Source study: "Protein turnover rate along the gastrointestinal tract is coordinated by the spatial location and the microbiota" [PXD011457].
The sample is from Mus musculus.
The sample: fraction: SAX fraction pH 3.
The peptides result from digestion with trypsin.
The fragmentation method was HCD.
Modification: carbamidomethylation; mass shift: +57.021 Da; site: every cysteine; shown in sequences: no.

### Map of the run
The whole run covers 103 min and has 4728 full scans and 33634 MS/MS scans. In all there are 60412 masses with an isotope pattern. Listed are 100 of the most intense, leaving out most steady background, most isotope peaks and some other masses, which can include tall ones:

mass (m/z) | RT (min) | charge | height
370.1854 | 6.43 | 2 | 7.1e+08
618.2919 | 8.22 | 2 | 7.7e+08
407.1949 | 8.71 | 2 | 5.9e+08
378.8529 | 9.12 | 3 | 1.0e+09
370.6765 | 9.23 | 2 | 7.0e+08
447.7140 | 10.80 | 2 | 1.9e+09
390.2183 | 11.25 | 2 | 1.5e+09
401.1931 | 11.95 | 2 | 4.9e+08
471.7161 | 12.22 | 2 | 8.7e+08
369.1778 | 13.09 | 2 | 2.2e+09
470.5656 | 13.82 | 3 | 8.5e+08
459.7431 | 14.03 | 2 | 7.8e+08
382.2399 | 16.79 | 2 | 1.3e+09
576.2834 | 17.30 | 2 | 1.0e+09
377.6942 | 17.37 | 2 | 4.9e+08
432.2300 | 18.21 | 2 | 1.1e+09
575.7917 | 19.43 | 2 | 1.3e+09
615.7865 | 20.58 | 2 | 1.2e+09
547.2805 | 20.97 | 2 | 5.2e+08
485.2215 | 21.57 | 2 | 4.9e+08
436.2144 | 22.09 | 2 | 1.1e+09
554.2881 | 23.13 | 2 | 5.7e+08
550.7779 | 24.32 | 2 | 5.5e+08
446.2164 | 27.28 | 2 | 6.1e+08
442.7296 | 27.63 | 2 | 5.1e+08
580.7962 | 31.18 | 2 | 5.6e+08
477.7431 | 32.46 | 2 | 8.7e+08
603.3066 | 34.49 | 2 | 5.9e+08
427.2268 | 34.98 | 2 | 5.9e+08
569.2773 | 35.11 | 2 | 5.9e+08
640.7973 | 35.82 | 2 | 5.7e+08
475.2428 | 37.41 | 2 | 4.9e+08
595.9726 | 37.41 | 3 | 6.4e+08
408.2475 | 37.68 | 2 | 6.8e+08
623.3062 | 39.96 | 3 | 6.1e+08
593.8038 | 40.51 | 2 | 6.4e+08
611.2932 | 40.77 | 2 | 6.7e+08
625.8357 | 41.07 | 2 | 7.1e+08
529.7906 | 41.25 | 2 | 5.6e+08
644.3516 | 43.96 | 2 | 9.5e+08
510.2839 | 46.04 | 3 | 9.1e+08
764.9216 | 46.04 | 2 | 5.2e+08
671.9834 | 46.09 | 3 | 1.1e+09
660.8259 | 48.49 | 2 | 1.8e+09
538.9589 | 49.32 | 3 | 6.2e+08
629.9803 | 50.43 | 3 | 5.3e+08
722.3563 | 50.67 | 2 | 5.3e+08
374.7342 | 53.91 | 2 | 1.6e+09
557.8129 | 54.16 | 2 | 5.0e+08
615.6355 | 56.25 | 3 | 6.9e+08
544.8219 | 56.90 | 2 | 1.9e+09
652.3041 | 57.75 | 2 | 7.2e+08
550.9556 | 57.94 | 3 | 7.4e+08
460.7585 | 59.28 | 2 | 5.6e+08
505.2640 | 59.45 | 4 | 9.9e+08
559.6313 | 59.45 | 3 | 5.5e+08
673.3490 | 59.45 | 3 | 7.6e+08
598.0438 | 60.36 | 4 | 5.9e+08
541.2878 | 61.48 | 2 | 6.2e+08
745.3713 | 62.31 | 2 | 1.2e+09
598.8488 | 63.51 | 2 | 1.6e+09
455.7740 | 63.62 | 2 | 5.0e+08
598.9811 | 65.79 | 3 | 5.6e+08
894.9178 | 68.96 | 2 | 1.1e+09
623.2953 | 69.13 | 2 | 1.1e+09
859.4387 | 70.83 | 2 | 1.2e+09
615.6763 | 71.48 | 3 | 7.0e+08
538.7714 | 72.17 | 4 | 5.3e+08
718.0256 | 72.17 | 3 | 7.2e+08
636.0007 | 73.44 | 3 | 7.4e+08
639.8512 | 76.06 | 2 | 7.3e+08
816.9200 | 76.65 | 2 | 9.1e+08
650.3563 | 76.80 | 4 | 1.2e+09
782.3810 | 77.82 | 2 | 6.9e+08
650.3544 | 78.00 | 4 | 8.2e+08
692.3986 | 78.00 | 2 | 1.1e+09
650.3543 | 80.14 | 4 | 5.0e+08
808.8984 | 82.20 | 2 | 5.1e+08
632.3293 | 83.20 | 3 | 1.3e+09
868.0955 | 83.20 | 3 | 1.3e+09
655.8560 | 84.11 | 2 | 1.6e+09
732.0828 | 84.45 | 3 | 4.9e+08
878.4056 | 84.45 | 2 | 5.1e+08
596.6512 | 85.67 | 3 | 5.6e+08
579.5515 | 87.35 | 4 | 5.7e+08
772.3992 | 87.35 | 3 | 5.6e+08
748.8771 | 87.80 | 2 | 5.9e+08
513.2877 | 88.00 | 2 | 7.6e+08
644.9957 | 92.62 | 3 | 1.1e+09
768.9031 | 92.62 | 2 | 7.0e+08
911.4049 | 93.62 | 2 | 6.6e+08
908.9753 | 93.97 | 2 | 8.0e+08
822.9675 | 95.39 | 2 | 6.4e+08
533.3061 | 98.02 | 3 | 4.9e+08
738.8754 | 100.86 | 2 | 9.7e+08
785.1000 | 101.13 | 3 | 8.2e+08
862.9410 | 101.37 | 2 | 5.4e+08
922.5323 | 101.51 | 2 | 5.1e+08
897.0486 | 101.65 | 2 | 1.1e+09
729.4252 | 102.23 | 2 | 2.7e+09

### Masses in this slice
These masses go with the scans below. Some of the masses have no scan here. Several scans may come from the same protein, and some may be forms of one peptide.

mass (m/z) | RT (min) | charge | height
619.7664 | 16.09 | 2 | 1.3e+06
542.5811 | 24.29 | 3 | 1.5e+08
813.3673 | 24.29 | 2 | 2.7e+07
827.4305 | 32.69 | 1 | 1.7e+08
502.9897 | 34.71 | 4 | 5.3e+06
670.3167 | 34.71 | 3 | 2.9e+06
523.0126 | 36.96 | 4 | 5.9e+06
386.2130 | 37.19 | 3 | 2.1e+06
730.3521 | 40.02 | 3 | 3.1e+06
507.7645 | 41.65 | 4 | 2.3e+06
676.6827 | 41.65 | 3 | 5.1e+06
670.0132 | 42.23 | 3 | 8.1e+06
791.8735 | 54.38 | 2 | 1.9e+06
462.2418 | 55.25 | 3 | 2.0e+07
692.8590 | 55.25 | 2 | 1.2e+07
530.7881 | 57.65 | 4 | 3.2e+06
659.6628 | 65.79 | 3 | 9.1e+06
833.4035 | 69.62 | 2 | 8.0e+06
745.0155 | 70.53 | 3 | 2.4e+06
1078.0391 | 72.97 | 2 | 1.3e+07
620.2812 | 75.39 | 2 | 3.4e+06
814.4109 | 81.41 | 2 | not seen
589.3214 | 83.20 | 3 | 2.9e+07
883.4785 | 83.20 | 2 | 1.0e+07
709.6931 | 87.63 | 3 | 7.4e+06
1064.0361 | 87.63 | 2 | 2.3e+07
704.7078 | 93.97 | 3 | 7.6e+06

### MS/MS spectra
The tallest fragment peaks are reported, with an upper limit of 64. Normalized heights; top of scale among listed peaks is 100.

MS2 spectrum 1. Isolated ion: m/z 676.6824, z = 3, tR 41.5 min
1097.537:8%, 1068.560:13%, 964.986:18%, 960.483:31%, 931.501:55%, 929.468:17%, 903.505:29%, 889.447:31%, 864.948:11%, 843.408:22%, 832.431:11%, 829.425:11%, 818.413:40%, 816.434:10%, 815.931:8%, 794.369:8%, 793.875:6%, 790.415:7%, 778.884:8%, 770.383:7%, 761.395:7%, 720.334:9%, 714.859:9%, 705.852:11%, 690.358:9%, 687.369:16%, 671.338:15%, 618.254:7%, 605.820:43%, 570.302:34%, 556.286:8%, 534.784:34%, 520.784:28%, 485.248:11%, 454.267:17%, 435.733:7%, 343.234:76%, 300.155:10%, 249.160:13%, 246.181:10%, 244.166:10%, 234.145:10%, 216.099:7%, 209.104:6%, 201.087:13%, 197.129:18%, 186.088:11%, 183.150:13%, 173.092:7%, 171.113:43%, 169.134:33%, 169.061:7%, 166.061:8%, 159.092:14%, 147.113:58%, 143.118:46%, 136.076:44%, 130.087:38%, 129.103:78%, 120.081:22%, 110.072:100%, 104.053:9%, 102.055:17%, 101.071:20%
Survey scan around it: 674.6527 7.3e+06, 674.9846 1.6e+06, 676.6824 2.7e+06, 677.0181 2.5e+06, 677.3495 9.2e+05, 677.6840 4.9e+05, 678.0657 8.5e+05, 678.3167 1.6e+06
Best candidate: VAEAYRQLHAAMSQEPVK (prob. 0.99)
Labelled peaks: 101.071 imm. Q, 102.055 imm. E, 104.053 imm. M, 110.072 imm. H, 129.103 y1-H2O, 130.087 y1-NH3, 136.076 imm. Y, 143.118 a2, 147.113 y1, 169.134 PV-CO internal, 171.113 b2, 173.092 AE-CO internal, 197.129 PV internal, 201.087 AE internal, 209.104 HA internal, 216.099 SQ internal, 246.181 y2, 300.155 b3, 343.234 y3, 454.267 y4-H2O, 534.784 b9^2+, 570.302 b10^2+, 605.820 b11^2+, 671.338 b12^2+, 687.369 y6, 690.358 b6, 705.852 b13-H2O^2+, 714.859 b13^2+, 778.884 b14^2+, 818.413 b7, 829.425 y14^2+, 843.408 b15^2+, 864.948 y15^2+, 889.447 y8, 903.505 a8, 929.468 y16^2+, 931.501 b8, 960.483 y9, 964.986 y17^2+, 1068.560 b9, 1097.537 y10

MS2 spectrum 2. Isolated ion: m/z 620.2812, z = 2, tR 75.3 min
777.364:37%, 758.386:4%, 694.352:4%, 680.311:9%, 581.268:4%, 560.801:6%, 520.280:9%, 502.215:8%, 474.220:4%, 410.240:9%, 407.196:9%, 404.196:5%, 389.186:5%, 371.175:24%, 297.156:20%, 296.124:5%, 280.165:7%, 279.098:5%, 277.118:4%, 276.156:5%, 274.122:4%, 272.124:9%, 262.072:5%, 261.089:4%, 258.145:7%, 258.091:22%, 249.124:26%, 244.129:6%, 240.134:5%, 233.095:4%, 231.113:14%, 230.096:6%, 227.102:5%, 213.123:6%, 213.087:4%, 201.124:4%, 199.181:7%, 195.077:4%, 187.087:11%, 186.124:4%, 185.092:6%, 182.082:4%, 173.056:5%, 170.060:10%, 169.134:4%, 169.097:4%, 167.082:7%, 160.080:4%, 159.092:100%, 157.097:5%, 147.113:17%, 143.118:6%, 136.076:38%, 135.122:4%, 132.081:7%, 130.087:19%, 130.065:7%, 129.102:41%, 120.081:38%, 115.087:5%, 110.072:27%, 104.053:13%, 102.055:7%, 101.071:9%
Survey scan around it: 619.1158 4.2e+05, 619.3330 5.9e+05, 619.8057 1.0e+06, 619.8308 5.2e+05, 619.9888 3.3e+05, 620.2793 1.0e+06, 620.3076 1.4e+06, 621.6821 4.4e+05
Best candidate: EFWPCLMEK (prob. 0.99)
Labelled peaks: 102.055 a1, 104.053 imm. M, 120.081 imm. F, 129.102 y1-H2O, 130.087 y1-NH3, 147.113 y1, 159.092 imm. W, 230.096 PC-CO internal, 233.095 ME-CO internal, 249.124 a2, 258.091 PC internal, 258.145 y2-H2O, 261.089 ME internal, 274.122 CL internal, 276.156 y2, 277.118 b2, 371.175 PCL internal, 389.186 y6^2+, 407.196 y3, 502.215 PCLM internal, 520.280 y4, 680.311 y5, 777.364 y6

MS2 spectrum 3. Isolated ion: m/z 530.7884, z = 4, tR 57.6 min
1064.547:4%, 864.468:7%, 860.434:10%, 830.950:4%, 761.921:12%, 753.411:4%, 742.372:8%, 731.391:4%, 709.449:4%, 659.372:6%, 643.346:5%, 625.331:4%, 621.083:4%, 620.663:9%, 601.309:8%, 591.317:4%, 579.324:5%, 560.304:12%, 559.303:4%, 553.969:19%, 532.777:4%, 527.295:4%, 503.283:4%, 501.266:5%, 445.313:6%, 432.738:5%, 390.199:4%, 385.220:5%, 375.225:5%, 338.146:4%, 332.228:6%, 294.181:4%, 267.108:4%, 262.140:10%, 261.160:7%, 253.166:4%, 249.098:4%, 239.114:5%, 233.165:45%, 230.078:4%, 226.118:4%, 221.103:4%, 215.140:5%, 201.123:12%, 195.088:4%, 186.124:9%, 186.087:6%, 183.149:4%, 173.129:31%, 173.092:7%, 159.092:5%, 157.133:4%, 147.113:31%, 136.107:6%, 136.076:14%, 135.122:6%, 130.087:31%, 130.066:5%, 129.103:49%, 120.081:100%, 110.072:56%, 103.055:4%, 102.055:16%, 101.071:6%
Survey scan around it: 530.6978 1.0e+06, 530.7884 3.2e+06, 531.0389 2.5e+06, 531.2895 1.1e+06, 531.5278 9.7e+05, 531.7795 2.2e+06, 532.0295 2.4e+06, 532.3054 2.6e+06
Best candidate: FIAEHGASRLLEHVGQLDK (prob. 0.99)
Labelled peaks: 101.071 imm. Q, 102.055 imm. E, 110.072 imm. H, 120.081 imm. F, 129.103 y1-H2O, 130.087 y1-NH3, 147.113 y1, 186.087 GQ internal, 195.088 HG internal, 233.165 a2, 239.114 EH-CO internal, 249.098 EH-H2O internal, 261.160 b2, 262.140 y2, 267.108 EH internal, 338.146 AEH internal, 375.225 y3, 503.283 y4, 553.969 y15^3+, 560.304 y5, 620.663 y17^3+, 659.372 y6, 731.391 b13^2+, 753.411 y14-NH3^2+, 761.921 y14^2+

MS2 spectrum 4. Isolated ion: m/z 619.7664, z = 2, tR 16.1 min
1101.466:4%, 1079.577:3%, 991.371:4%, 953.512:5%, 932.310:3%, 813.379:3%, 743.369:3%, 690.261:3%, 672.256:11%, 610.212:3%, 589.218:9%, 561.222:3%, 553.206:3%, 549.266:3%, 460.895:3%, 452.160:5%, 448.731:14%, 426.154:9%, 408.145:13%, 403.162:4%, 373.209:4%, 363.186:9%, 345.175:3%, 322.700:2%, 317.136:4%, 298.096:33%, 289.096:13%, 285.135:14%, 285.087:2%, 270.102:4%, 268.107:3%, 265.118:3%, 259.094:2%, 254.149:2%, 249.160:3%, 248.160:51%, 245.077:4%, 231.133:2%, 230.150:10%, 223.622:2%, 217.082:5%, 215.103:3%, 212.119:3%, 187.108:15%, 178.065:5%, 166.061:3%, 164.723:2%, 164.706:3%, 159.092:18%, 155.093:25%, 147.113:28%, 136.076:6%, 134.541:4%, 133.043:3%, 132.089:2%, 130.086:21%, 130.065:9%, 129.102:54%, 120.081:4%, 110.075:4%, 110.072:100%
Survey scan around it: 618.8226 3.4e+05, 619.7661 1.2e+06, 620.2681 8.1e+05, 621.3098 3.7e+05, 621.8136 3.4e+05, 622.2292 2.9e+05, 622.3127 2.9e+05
Best candidate: HCQYTWDTK (prob. 0.99)
Labelled peaks: 110.072 imm. H, 129.102 y1-H2O, 130.086 y1-NH3, 133.043 imm. C(cam), 136.076 imm. Y, 147.113 y1, 159.092 imm. W, 217.082 DT internal, 230.150 y2-H2O, 231.133 y2-NH3, 248.160 y2, 265.118 YT internal, 270.102 a2, 289.096 CQ internal, 298.096 b2, 345.175 y3-H2O, 363.186 y3, 403.162 TWD internal, 408.145 b3-H2O, 426.154 b3, 452.160 CQY internal, 549.266 y4, 553.206 CQYT internal, 561.222 a4, 589.218 b4, 672.256 b5-H2O, 690.261 b5, 813.379 y6, 991.371 b7, 1101.466 y8

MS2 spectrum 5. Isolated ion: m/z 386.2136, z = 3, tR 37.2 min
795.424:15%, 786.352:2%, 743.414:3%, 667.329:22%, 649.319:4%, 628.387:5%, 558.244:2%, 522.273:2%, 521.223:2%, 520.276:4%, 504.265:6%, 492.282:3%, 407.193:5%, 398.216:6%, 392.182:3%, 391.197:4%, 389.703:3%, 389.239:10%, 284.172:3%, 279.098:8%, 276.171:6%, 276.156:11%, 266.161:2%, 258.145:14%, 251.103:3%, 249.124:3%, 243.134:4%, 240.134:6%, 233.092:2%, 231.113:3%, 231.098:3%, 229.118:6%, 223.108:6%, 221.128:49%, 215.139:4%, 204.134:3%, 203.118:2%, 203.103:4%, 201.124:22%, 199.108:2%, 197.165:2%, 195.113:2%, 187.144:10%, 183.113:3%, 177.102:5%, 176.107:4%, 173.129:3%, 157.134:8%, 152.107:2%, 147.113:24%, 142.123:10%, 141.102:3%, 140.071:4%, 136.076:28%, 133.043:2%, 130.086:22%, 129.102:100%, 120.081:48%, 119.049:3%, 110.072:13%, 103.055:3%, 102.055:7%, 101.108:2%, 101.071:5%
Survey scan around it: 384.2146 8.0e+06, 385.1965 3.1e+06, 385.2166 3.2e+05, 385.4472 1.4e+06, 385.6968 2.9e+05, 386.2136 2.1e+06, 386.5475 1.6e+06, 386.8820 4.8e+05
Best candidate: ITFKYDIEK (prob. 0.99)
Labelled peaks: 101.108 imm. K, 102.055 imm. E, 120.081 imm. F, 129.102 y1-H2O, 130.086 y1-NH3, 136.076 imm. Y, 147.113 y1, 187.144 a2, 215.139 b2, 258.145 y2-H2O, 276.156 y2, 389.239 y3, 389.703 y6-NH3^2+, 392.182 YDI internal, 398.216 y6^2+, 407.193 KYD internal, 504.265 y4, 520.276 KYDI internal, 521.223 YDIE internal, 522.273 y8^2+, 649.319 y5-H2O, 667.329 y5, 795.424 y6

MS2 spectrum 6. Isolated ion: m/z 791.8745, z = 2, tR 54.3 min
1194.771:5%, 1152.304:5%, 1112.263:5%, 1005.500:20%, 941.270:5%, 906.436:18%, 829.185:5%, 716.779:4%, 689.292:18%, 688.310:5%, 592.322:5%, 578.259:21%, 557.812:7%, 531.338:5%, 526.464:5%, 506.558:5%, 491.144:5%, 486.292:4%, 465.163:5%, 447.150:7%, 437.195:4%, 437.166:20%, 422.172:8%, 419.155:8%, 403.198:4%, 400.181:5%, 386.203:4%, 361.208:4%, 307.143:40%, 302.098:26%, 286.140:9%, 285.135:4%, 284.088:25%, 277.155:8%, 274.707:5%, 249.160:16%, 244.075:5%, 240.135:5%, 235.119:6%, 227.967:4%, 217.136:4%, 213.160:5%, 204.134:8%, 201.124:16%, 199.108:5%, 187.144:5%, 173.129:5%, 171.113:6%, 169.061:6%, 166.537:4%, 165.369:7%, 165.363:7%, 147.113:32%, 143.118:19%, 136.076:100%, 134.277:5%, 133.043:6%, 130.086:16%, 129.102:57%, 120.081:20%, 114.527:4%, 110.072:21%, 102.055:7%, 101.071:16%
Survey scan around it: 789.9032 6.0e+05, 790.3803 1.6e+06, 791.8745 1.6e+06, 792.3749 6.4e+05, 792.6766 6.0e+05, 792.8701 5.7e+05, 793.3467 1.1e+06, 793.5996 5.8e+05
Best candidate: EGDYIVSIQGVDCK (prob. 0.99)
Labelled peaks: 101.071 imm. Q, 102.055 a1, 129.102 y1-H2O, 130.086 y1-NH3, 133.043 imm. C(cam), 136.076 imm. Y, 147.113 y1, 169.061 b2-H2O, 173.129 SI-CO internal, 201.124 SI internal, 213.160 IV internal, 249.160 YI-CO internal, 277.155 YI internal, 284.088 b3-H2O, 302.098 b3, 307.143 y2, 386.203 SIQG internal, 400.181 QGVD internal, 422.172 y3, 437.166 a4, 447.150 b4-H2O, 465.163 b4, 578.259 y5, 688.310 y6-H2O, 689.292 y6-NH3, 906.436 y8, 1005.500 b9

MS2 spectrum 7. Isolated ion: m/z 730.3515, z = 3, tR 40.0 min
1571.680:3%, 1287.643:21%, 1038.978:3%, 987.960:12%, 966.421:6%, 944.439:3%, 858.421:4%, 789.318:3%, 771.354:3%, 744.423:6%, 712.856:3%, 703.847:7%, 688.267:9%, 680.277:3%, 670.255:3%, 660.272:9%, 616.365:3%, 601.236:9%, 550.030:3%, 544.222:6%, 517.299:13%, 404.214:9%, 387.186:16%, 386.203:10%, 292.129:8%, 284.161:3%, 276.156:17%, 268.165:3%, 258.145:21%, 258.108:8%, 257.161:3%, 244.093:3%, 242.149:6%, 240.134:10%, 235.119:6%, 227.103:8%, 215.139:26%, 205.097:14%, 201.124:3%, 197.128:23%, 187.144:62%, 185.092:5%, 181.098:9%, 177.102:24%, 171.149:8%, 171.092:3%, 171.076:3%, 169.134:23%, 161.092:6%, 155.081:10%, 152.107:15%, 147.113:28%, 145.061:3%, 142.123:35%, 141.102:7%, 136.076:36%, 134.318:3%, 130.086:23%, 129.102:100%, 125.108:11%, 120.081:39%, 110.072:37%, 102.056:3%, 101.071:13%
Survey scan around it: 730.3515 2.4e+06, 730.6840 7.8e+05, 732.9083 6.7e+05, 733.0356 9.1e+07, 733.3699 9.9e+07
Best candidate: LTSGDSGFHPETTDQVLQEK (prob. 0.99)
Labelled peaks: 101.071 imm. Q, 102.056 imm. E, 110.072 imm. H, 120.081 imm. F, 129.102 y1-H2O, 130.086 y1-NH3, 145.061 SG internal, 147.113 y1, 177.102 GF-CO internal, 187.144 a2, 197.128 b2-H2O, 205.097 GF internal, 215.139 b2, 227.103 PE internal, 235.119 HP internal, 242.149 LQ internal, 244.093 DQ internal, 258.108 QE internal, 258.145 y2-H2O, 276.156 y2, 284.161 b3-H2O, 292.129 SGF internal, 386.203 y3-H2O, 387.186 y3-NH3, 404.214 y3, 517.299 y4, 544.222 PETTD internal, 616.365 y5, 703.847 y12-H2O^2+, 712.856 y12^2+, 744.423 y6, 858.421 y15^2+, 944.439 y17^2+, 987.960 y18^2+, 1287.643 y11

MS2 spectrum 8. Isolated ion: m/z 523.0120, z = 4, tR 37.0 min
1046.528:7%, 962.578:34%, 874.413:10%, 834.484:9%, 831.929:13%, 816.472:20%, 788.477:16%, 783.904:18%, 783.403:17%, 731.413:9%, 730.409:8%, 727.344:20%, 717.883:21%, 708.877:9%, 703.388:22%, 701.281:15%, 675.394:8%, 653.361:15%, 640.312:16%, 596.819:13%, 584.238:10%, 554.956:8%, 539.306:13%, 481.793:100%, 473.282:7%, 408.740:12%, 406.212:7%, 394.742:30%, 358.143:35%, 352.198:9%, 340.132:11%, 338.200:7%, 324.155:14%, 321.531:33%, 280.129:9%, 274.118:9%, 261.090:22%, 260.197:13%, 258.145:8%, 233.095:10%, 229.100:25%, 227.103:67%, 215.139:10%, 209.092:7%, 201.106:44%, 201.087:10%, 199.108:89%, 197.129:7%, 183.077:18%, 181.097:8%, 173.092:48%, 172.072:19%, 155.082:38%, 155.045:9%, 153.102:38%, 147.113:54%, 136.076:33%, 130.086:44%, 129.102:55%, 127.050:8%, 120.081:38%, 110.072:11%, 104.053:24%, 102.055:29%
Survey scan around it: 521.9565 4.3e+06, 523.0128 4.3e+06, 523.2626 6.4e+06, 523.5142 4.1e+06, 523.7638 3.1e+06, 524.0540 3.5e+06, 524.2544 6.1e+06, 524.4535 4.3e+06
Best candidate: EAPEPMELDDPKRTGYIK (prob. 0.99)
Labelled peaks: 102.055 a1, 104.053 imm. M, 129.102 y1-H2O, 130.086 y1-NH3, 136.076 imm. Y, 147.113 y1, 173.092 a2, 183.077 b2-H2O, 199.108 PE-CO internal, 201.087 b2, 201.106 PM-CO internal, 209.092 PE-H2O internal, 227.103 PE internal, 229.100 PM internal, 233.095 ME-CO internal, 260.197 y2, 261.090 ME internal, 280.129 b3-H2O, 321.531 y8^3+, 324.155 PEP internal, 340.132 EPM-H2O internal, 358.143 EPM internal, 473.282 y8-NH3^2+, 481.793 y8^2+, 539.306 y9^2+, 554.956 y14^3+, 584.238 PEPME internal, 596.819 y10^2+, 653.361 y11^2+, 701.281 PMELDD internal, 703.388 PKRTGY internal, 708.877 y12-H2O^2+, 717.883 y12^2+, 783.403 y13^2+, 783.904 y13^2+ iso1, 831.929 y14^2+, 962.578 y8

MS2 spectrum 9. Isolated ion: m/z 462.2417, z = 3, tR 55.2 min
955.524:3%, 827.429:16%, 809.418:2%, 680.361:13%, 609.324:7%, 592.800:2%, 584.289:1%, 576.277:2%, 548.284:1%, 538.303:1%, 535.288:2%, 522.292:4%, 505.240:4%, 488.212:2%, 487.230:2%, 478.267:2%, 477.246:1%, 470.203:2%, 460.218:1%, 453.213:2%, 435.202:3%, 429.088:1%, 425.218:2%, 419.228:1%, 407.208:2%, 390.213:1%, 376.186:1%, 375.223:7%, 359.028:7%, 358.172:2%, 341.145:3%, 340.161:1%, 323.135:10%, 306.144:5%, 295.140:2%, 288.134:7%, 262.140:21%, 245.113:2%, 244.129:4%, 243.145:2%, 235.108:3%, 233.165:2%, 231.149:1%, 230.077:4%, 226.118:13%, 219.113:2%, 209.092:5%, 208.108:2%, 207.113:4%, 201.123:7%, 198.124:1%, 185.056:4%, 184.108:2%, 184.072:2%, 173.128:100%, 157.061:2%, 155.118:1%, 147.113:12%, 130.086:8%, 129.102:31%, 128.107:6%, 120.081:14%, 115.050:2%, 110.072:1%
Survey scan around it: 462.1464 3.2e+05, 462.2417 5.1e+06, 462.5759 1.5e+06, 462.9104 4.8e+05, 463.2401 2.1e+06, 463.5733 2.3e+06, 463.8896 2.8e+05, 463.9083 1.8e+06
Best candidate: SLNDKFASFIDK (prob. 0.99)
Labelled peaks: 120.081 imm. F, 129.102 y1-H2O, 130.086 y1-NH3, 147.113 y1, 173.128 a2, 201.123 b2, 207.113 SF-CO internal, 219.113 FA internal, 230.077 ND internal, 235.108 SF internal, 244.129 y2-H2O, 245.113 y2-NH3, 262.140 y2, 288.134 FAS-H2O internal, 306.144 FAS internal, 358.172 NDK internal, 375.223 y3, 376.186 FID internal, 419.228 ASFI internal, 453.213 FASF internal, 478.267 y8^2+, 505.240 NDKF internal, 522.292 y4, 584.289 y10-NH3^2+, 592.800 y10^2+, 609.324 y5, 680.361 y6, 809.418 y7-H2O, 827.429 y7, 955.524 y8

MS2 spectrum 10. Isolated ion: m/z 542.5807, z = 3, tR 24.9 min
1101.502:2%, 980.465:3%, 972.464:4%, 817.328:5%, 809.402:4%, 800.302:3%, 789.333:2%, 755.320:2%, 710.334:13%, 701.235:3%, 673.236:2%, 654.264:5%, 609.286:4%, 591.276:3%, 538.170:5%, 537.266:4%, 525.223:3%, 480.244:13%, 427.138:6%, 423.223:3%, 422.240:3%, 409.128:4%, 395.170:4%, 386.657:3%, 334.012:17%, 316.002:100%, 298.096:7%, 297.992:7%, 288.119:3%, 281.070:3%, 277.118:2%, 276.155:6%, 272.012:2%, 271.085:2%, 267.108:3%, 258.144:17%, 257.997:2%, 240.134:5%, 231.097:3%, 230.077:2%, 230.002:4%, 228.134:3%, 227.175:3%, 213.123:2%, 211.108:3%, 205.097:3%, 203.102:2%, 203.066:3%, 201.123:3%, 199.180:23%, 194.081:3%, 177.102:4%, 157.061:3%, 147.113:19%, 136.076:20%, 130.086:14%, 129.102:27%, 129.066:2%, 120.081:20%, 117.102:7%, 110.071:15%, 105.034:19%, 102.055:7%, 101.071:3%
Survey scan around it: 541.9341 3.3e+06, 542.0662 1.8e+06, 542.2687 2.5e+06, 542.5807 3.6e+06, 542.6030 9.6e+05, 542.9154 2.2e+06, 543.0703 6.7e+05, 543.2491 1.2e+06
Best candidate: VQCHEYVTEGFEK (prob. 0.99)
Labelled peaks: 101.071 imm. Q, 102.055 imm. E, 110.071 imm. H, 120.081 imm. F, 129.102 y1-H2O, 130.086 y1-NH3, 136.076 imm. Y, 147.113 y1, 211.108 b2-NH3, 228.134 b2, 258.144 y2-H2O, 276.155 y2, 288.119 TEG internal, 409.128 CHE-H2O internal, 423.223 y3, 427.138 CHE internal, 480.244 y4, 525.223 b4, 591.276 y5-H2O, 609.286 y5, 654.264 b5, 710.334 y6, 755.320 y12-NH3^2+, 789.333 a6, 800.302 b6-NH3, 809.402 y7, 817.328 b6, 972.464 y8, 1101.502 y9

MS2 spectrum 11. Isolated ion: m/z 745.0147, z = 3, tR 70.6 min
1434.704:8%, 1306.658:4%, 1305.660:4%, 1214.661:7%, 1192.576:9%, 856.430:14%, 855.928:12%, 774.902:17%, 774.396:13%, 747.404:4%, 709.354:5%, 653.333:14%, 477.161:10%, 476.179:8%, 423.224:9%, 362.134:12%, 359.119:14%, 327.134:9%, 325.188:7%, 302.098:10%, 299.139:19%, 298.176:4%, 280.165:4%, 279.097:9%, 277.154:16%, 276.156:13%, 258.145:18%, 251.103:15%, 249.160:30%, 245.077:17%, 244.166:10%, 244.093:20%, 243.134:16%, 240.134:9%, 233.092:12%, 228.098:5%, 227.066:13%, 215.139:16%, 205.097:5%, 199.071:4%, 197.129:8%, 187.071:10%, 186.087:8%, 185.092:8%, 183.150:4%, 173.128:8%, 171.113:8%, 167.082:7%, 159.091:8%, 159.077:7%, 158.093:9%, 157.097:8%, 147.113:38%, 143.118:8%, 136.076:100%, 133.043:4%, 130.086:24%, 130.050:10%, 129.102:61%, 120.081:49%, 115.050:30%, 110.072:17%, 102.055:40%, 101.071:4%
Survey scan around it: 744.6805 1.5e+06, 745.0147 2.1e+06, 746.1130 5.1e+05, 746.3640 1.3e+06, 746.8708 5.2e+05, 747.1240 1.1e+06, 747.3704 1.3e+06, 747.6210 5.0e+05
Best candidate: GGEDYYLELCERPVQFEK isolated at M+1 (prob. 0.99)
Labelled peaks: 101.071 imm. Q, 102.055 imm. E, 115.050 b2, 120.081 imm. F, 129.102 y1-H2O, 130.086 y1-NH3, 133.043 imm. C(cam), 136.076 imm. Y, 147.113 y1, 159.077 GE-CO internal, 187.071 GE internal, 197.129 PV internal, 215.139 LE-CO internal, 227.066 ED-H2O internal, 243.134 LE internal, 244.093 b3, 245.077 ED internal, 249.160 YL-CO internal, 251.103 DY-CO internal, 258.145 y2-H2O, 276.156 y2, 277.154 YL internal, 279.097 DY internal, 299.139 YY-CO internal, 302.098 GED internal, 325.188 PVQ internal, 327.134 YY internal, 359.119 b4, 423.224 y3, 653.333 y10^2+, 747.404 y6, 774.396 y12^2+, 774.902 y12^2+ iso1, 855.928 y13^2+, 856.430 y13^2+ iso1, 1192.576 y9, 1305.660 y10, 1306.658 y10 iso1, 1434.704 y11

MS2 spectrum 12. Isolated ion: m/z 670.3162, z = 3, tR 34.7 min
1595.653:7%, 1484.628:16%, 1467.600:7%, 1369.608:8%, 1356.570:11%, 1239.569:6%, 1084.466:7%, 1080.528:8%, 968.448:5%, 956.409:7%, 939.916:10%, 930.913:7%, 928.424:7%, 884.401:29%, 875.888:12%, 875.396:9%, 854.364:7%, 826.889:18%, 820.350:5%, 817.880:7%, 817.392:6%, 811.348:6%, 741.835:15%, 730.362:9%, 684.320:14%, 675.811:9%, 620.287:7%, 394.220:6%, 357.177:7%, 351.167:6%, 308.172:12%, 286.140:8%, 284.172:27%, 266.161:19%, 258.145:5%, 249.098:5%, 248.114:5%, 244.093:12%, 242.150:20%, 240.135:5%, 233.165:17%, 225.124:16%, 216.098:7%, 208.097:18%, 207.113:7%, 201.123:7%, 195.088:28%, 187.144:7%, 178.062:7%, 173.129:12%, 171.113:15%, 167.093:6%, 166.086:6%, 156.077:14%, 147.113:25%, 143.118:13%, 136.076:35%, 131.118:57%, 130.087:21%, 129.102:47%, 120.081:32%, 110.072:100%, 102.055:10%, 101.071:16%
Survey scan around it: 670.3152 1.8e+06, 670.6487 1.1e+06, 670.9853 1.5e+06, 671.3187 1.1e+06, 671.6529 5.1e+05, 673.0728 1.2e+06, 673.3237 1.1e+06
Best candidate: LQDGLDQYERYSEQHK (prob. 0.90)
Labelled peaks: 101.071 imm. Q, 102.055 imm. E, 110.072 imm. H, 129.102 y1-H2O, 130.087 y1-NH3, 136.076 imm. Y, 143.118 GL-CO internal, 147.113 y1, 171.113 GL internal, 216.098 QD-CO internal, 225.124 b2-NH3, 242.150 b2, 244.093 QD internal, 266.161 y2-H2O, 284.172 y2, 286.140 DGL internal, 357.177 b3, 394.220 y3-H2O, 620.287 y9^2+, 675.811 y10-NH3^2+, 684.320 y10^2+, 741.835 y11^2+, 817.880 y13-H2O^2+, 826.889 y13^2+, 875.396 y14-H2O^2+, 875.888 y14-NH3^2+, 884.401 y14^2+, 939.916 y15-NH3^2+, 1239.569 y9

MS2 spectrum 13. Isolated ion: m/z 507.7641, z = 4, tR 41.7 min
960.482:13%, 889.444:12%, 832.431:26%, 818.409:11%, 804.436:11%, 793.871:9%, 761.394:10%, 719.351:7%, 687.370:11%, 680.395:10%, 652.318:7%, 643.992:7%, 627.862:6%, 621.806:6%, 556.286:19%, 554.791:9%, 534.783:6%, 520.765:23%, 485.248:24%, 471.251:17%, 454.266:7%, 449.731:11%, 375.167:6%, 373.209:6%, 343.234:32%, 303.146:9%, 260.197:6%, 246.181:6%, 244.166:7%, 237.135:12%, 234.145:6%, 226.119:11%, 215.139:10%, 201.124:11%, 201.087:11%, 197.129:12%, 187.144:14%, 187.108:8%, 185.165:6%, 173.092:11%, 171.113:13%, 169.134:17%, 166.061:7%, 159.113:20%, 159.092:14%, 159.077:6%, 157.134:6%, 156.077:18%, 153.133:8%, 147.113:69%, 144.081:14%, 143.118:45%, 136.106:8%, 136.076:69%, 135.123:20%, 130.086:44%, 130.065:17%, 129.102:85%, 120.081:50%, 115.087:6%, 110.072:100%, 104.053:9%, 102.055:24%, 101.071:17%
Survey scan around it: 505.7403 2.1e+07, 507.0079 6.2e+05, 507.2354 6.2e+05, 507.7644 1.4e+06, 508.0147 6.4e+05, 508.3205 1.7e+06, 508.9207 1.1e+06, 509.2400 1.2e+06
Same neutral mass as scan 1, in a different charge state and at about the same time. The peaks in common include that scan's b7, b9^2+, y1, y2, y3, y6, y8 and y9.
Best candidate: VAEAYRQLHAAMSQEPVK (prob. 0.90)
Labelled peaks: 101.071 imm. Q, 102.055 imm. E, 104.053 imm. M, 110.072 imm. H, 129.102 y1-H2O, 130.086 y1-NH3, 136.076 imm. Y, 143.118 a2, 147.113 y1, 171.113 b2, 246.181 y2, 343.234 y3, 454.266 y4-H2O, 534.783 b9^2+, 687.370 y6, 818.409 b7, 889.444 y8, 960.482 y9

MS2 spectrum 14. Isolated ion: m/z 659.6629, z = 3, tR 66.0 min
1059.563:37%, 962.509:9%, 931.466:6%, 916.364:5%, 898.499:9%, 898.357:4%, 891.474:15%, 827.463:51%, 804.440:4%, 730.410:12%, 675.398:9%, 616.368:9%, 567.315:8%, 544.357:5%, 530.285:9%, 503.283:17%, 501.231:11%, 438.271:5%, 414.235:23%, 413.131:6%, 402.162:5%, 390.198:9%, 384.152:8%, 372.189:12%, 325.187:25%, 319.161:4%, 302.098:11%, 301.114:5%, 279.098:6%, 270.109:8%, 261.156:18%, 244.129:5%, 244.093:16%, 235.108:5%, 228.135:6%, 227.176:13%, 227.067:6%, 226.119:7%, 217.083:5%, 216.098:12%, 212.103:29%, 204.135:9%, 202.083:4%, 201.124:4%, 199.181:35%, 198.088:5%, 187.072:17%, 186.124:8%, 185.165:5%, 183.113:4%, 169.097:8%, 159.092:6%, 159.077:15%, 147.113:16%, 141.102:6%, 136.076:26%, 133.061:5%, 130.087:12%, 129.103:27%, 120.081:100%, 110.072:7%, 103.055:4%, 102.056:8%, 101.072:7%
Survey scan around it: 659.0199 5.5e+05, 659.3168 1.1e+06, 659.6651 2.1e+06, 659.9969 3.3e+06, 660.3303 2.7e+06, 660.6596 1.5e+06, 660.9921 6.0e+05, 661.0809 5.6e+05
Best candidate: ILDQGEDFPASEMARIGK (prob. 0.99)
Labelled peaks: 101.072 imm. Q, 102.056 imm. E, 120.081 imm. F, 129.103 y1-H2O, 130.087 y1-NH3, 147.113 y1, 186.124 y2-H2O, 199.181 a2, 204.135 y2, 227.176 b2, 301.114 DQG internal, 302.098 GED internal, 530.285 y10^2+, 544.357 y5, 675.398 y6, 804.440 y7, 891.474 y8, 962.509 y9, 1059.563 y10

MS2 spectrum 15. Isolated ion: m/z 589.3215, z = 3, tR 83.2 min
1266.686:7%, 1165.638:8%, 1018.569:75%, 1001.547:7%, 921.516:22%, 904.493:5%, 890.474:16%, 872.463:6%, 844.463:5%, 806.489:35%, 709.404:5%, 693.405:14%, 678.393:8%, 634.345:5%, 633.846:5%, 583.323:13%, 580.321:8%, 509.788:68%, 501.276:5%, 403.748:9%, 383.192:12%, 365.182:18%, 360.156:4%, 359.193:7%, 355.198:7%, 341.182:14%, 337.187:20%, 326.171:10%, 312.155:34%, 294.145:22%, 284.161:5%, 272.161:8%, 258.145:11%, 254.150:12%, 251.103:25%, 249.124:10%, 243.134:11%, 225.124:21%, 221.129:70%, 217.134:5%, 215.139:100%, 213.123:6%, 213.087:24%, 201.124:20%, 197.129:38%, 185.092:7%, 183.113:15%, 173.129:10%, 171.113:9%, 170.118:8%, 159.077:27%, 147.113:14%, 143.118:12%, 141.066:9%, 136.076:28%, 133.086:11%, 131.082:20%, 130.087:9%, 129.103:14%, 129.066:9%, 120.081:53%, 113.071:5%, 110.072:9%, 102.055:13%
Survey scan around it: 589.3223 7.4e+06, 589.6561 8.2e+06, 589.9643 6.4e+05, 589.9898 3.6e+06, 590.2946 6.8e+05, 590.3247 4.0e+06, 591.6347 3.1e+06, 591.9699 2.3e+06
Best candidate: ELSAVTFPDIIRNYK (prob. 0.99)
Labelled peaks: 102.055 a1, 120.081 imm. F, 129.103 y1-H2O, 130.087 y1-NH3, 131.082 SA-CO internal, 136.076 imm. Y, 141.066 SA-H2O internal, 143.118 AV-CO internal, 147.113 y1, 159.077 SA internal, 171.113 AV internal, 173.129 LS-CO internal, 183.113 LS-H2O internal, 185.092 PD-CO internal, 201.124 LS internal, 213.087 PD internal, 215.139 a2, 221.129 TF-CO internal, 225.124 b2-H2O, 243.134 b2, 249.124 TF internal, 254.150 LSA-H2O internal, 258.145 SAV internal, 272.161 LSA internal, 312.155 b3-H2O, 326.171 PDI internal, 359.193 SAVT internal, 360.156 FPD internal, 383.192 b4-H2O, 403.748 y6^2+, 501.276 y8-NH3^2+, 509.788 y8^2+, 580.321 y4, 583.323 y9^2+, 633.846 y10^2+, 634.345 y10^2+ iso1, 693.405 y5, 709.404 PDIIRN internal, 806.489 y6, 904.493 y7-NH3, 921.516 y7, 1001.547 y8-NH3, 1018.569 y8, 1165.638 y9, 1266.686 y10

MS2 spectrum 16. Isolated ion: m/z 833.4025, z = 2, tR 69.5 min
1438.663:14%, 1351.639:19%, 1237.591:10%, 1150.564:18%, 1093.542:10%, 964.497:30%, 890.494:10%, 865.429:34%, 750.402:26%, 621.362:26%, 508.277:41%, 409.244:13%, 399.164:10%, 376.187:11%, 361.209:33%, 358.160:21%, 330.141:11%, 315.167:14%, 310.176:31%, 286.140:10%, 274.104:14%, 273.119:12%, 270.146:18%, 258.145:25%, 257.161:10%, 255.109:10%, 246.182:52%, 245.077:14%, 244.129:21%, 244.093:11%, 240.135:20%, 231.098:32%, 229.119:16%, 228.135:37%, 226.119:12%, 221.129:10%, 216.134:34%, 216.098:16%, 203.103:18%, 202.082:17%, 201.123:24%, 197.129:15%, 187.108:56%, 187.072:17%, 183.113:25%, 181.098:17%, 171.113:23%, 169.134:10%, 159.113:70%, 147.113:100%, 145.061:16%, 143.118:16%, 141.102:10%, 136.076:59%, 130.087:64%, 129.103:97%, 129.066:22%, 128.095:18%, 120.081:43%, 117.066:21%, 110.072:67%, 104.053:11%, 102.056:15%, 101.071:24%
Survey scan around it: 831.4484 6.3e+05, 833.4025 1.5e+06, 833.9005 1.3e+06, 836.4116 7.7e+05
Best candidate: GAVSGGSGEVDELFDVK (prob. 0.99)
Labelled peaks: 101.071 a2, 102.056 imm. E, 120.081 imm. F, 129.066 b2, 129.103 y1-H2O, 130.087 y1-NH3, 147.113 y1, 202.082 SGG internal, 226.119 VSG-H2O internal, 228.135 b3, 240.135 AVS-H2O internal, 244.129 VSG internal, 246.182 y2, 258.145 AVS internal, 274.104 SGE internal, 286.140 GEV internal, 315.167 b4, 358.160 DEL internal, 361.209 y3, 376.187 LFD internal, 508.277 y4, 621.362 y5, 750.402 y6, 865.429 y7, 964.497 y8, 1093.542 y9, 1150.564 y10, 1237.591 y11, 1351.639 y13, 1438.663 y14

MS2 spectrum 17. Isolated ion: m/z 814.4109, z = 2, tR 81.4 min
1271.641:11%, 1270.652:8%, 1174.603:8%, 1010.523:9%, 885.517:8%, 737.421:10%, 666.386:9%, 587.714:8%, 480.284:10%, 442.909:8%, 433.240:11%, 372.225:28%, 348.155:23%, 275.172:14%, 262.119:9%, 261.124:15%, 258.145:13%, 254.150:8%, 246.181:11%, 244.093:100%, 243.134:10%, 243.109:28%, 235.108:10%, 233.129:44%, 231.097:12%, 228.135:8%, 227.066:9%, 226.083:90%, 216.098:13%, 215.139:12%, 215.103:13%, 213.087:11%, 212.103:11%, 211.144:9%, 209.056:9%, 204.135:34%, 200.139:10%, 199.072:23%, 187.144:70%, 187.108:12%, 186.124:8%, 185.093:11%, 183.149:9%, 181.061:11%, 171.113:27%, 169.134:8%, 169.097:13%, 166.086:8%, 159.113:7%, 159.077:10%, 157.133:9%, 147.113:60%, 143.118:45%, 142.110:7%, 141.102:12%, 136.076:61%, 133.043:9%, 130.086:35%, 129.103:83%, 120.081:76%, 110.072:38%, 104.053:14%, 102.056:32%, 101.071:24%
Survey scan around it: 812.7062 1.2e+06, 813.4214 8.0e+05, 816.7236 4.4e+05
Best candidate: ENIPYSWASVAYVK isolated at M+1 (prob. 0.99)
Labelled peaks: 102.056 a1, 129.103 y1-H2O, 130.086 y1-NH3, 136.076 imm. Y, 147.113 y1, 216.098 a2, 226.083 b2-H2O, 227.066 b2-NH3, 244.093 b2, 246.181 y2, 258.145 ASV internal, 348.155 PYS internal, 480.284 y4, 666.386 y6, 737.421 y7, 1010.523 y9, 1270.652 y11

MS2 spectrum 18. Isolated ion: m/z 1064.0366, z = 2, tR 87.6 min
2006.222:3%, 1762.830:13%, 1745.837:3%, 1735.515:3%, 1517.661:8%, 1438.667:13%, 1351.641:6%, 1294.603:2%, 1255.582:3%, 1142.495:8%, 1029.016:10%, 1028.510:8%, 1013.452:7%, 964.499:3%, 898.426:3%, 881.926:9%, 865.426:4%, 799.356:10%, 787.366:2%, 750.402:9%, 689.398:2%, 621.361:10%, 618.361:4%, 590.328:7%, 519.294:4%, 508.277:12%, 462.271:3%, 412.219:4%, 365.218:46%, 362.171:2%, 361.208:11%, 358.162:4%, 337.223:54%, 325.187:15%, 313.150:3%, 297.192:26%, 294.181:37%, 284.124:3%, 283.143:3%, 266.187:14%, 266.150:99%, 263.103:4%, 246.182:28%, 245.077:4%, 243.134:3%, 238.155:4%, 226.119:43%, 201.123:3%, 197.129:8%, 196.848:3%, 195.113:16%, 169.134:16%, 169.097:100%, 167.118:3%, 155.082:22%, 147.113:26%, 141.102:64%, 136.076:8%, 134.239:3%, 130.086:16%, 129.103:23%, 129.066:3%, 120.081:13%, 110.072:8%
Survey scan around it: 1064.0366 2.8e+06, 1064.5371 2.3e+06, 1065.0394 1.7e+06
Against scan 16, the neutral mass is about 461.27 Da heavier. Recurring here: scan 16's y3, y4, y5, y6, y7, y8, y13 and y14. Shifted by that mass: that scan's b2 to 590.328 (b7 here), b3 to 689.398 (b8 here).
Best candidate: APPVPGAVSGGSGEVDELFDVK (prob. 0.99)
Labelled peaks: 120.081 imm. F, 129.066 GA internal, 129.103 y1-H2O, 130.086 y1-NH3, 141.102 a2, 147.113 y1, 155.082 PG internal, 167.118 PP-CO internal, 169.097 b2, 169.134 PV-CO internal, 195.113 PP internal, 197.129 PV internal, 226.119 PGA internal, 238.155 a3, 243.134 EL internal, 245.077 DE internal, 246.182 y2, 263.103 FD internal, 266.150 b3, 294.181 PPV internal, 325.187 VPGA internal, 337.223 a4, 358.162 DEL internal, 361.208 y3, 362.171 FDV internal, 365.218 b4, 412.219 PGAVS internal, 462.271 b5, 508.277 y4, 519.294 b6, 590.328 b7, 621.361 y5, 689.398 b8, 750.402 y6, 865.426 y7, 881.926 y18^2+, 964.499 y8, 1028.510 y21^2+, 1029.016 y21^2+ iso1, 1351.641 y13, 1438.667 y14, 1745.837 y18-NH3

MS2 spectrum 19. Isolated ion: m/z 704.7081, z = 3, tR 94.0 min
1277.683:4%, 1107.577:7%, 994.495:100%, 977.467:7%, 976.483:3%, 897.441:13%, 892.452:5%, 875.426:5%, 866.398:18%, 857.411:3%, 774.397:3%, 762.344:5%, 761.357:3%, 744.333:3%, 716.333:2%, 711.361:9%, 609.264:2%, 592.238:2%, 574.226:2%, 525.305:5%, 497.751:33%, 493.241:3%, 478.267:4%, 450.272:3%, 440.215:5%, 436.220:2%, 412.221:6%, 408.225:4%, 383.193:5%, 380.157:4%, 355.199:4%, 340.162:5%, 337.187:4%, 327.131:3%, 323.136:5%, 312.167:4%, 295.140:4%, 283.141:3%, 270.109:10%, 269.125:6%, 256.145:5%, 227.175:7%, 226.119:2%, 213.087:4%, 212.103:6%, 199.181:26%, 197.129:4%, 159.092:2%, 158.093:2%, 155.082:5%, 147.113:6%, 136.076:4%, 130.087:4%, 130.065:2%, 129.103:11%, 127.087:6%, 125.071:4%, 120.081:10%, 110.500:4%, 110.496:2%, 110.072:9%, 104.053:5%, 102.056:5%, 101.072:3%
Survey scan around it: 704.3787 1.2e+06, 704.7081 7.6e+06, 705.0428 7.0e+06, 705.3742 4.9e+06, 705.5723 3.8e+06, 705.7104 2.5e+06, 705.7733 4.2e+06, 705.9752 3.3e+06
Best candidate: LLGPNAGPDGLIPWTRFCK (prob. 0.90)
Labelled peaks: 120.081 imm. F, 127.087 GP-CO internal, 129.103 y1-H2O, 130.087 y1-NH3, 147.113 y1, 155.082 GP internal, 159.092 imm. W, 199.181 a2, 212.103 PN internal, 213.087 PD internal, 226.119 AGP internal, 227.175 b2, 269.125 GPN internal, 270.109 GPD internal, 283.141 PNA internal, 327.131 GPDG internal, 340.162 GPNA internal, 383.193 PDGL internal, 440.215 y6-H2O^2+, 478.267 b5-NH3, 497.751 y7^2+, 711.361 y5, 875.426 b10-NH3, 892.452 b10, 897.441 y6, 976.483 y7-H2O, 977.467 y7-NH3, 994.495 y7, 1107.577 y8, 1277.683 y10

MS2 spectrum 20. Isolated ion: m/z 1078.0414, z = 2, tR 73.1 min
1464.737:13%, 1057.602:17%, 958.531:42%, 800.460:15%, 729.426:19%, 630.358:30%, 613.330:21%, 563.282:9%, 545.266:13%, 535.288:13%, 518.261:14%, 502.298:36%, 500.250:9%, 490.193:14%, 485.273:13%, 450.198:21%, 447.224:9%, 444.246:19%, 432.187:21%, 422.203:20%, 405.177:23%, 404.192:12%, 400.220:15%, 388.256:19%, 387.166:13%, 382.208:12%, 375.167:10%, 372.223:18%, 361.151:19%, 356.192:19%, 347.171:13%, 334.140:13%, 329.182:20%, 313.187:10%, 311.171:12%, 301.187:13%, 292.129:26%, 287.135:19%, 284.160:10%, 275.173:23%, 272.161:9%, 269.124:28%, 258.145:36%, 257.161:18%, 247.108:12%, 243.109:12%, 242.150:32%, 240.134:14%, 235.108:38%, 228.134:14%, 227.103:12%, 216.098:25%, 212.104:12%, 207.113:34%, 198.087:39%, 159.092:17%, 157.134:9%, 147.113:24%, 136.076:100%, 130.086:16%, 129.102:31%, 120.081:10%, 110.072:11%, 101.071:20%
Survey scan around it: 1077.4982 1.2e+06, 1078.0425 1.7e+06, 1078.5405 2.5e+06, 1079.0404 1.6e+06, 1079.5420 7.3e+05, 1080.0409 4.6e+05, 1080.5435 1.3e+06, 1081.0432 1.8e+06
Best candidate: YAGSALQYEDVGTAVQNLQK (prob. 0.99)
Labelled peaks: 101.071 imm. Q, 129.102 y1-H2O, 130.086 y1-NH3, 136.076 imm. Y, 147.113 y1, 198.087 AGS-H2O internal, 207.113 a2, 216.098 AGS internal, 228.134 VQ internal, 235.108 b2, 242.150 LQ internal, 243.109 QN internal, 257.161 y2-H2O, 258.145 y2-NH3, 272.161 SAL internal, 275.173 y2, 287.135 AGSA internal, 292.129 b3, 313.187 ALQ internal, 329.182 GSAL internal, 356.192 QNL internal, 361.151 b4-H2O, 388.256 y3, 400.220 SALQ internal, 422.203 a5, 432.187 b5-H2O, 450.198 b5, 485.273 y4-NH3, 502.298 y4, 535.288 a6, 563.282 b6, 613.330 y5-NH3, 630.358 y5, 729.426 y6, 800.460 y7, 958.531 y9, 1057.602 y10, 1464.737 y13

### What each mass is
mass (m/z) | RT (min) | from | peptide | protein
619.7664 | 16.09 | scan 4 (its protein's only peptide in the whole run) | HCQYTWDTK | Tdp2 (rests on one peptide)
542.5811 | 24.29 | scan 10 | VQCHEYVTEGFEK | Ptgr1
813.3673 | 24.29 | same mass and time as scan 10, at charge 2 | VQCHEYVTEGFEK | Ptgr1
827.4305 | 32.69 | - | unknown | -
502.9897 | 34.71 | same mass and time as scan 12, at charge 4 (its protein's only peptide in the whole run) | LQDGLDQYERYSEQHK | Armh3 (rests on one peptide)
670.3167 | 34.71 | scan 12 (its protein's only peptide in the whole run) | LQDGLDQYERYSEQHK | Armh3 (rests on one peptide)
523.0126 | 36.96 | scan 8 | EAPEPMELDDPKRTGYIK | Stat1
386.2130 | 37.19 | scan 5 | ITFKYDIEK | Xrn1
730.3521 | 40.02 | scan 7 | LTSGDSGFHPETTDQVLQEK | Tep1
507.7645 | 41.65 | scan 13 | VAEAYRQLHAAMSQEPVK | Rhpn2
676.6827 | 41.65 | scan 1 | VAEAYRQLHAAMSQEPVK | Rhpn2
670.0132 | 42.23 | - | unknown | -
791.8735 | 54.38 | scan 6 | EGDYIVSIQGVDCK | Rhpn2
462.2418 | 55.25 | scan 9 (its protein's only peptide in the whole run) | SLNDKFASFIDK | Krt1 (or a close relative) (rests on one peptide)
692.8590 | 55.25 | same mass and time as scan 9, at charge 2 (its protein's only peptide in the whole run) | SLNDKFASFIDK | Krt1 (or a close relative) (rests on one peptide)
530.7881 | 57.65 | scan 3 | FIAEHGASRLLEHVGQLDK | Tep1
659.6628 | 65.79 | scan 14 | ILDQGEDFPASEMARIGK | Erp29
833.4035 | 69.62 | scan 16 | GAVSGGSGEVDELFDVK | Cope
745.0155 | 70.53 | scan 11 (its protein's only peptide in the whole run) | GGEDYYLELCERPVQFEK isolated at M+1 | Rmc1 (rests on one peptide)
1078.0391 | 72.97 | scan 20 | YAGSALQYEDVGTAVQNLQK | Vta1
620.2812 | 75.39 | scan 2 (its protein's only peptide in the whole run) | EFWPCLMEK | Capn13 (rests on one peptide)
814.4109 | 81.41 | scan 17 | ENIPYSWASVAYVK isolated at M+1 | Rhpn2
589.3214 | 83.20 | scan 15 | ELSAVTFPDIIRNYK | Stat1
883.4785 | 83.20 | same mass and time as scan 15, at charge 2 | ELSAVTFPDIIRNYK | Stat1
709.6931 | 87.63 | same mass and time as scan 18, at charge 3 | APPVPGAVSGGSGEVDELFDVK | Cope
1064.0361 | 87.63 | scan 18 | APPVPGAVSGGSGEVDELFDVK | Cope
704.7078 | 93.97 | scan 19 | LLGPNAGPDGLIPWTRFCK | Stat1

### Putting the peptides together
- Scans 1, 6, 13 and 17: 3 peptides of Rhophilin-2 (Rhpn2, Q8BWR8). These scans cover residues 317-348 and 554-567 of its 686 residues.
- Scans 3 and 7: 2 peptides of Telomerase protein component 1 (Tep1, P97499). These scans cover residues 229-248 and 852-870 of its 2629 residues.
- Scans 8, 15 and 19: 3 peptides of Signal transducer and activator of transcription 1 (Stat1, P42225). These scans cover residues 526-544, 638-652 and 686-703 of its 749 residues.
- Scans 16 and 18: 2 peptides of Coatomer subunit epsilon (Cope, O89079). These scans cover residues 2-23 of its 308 residues.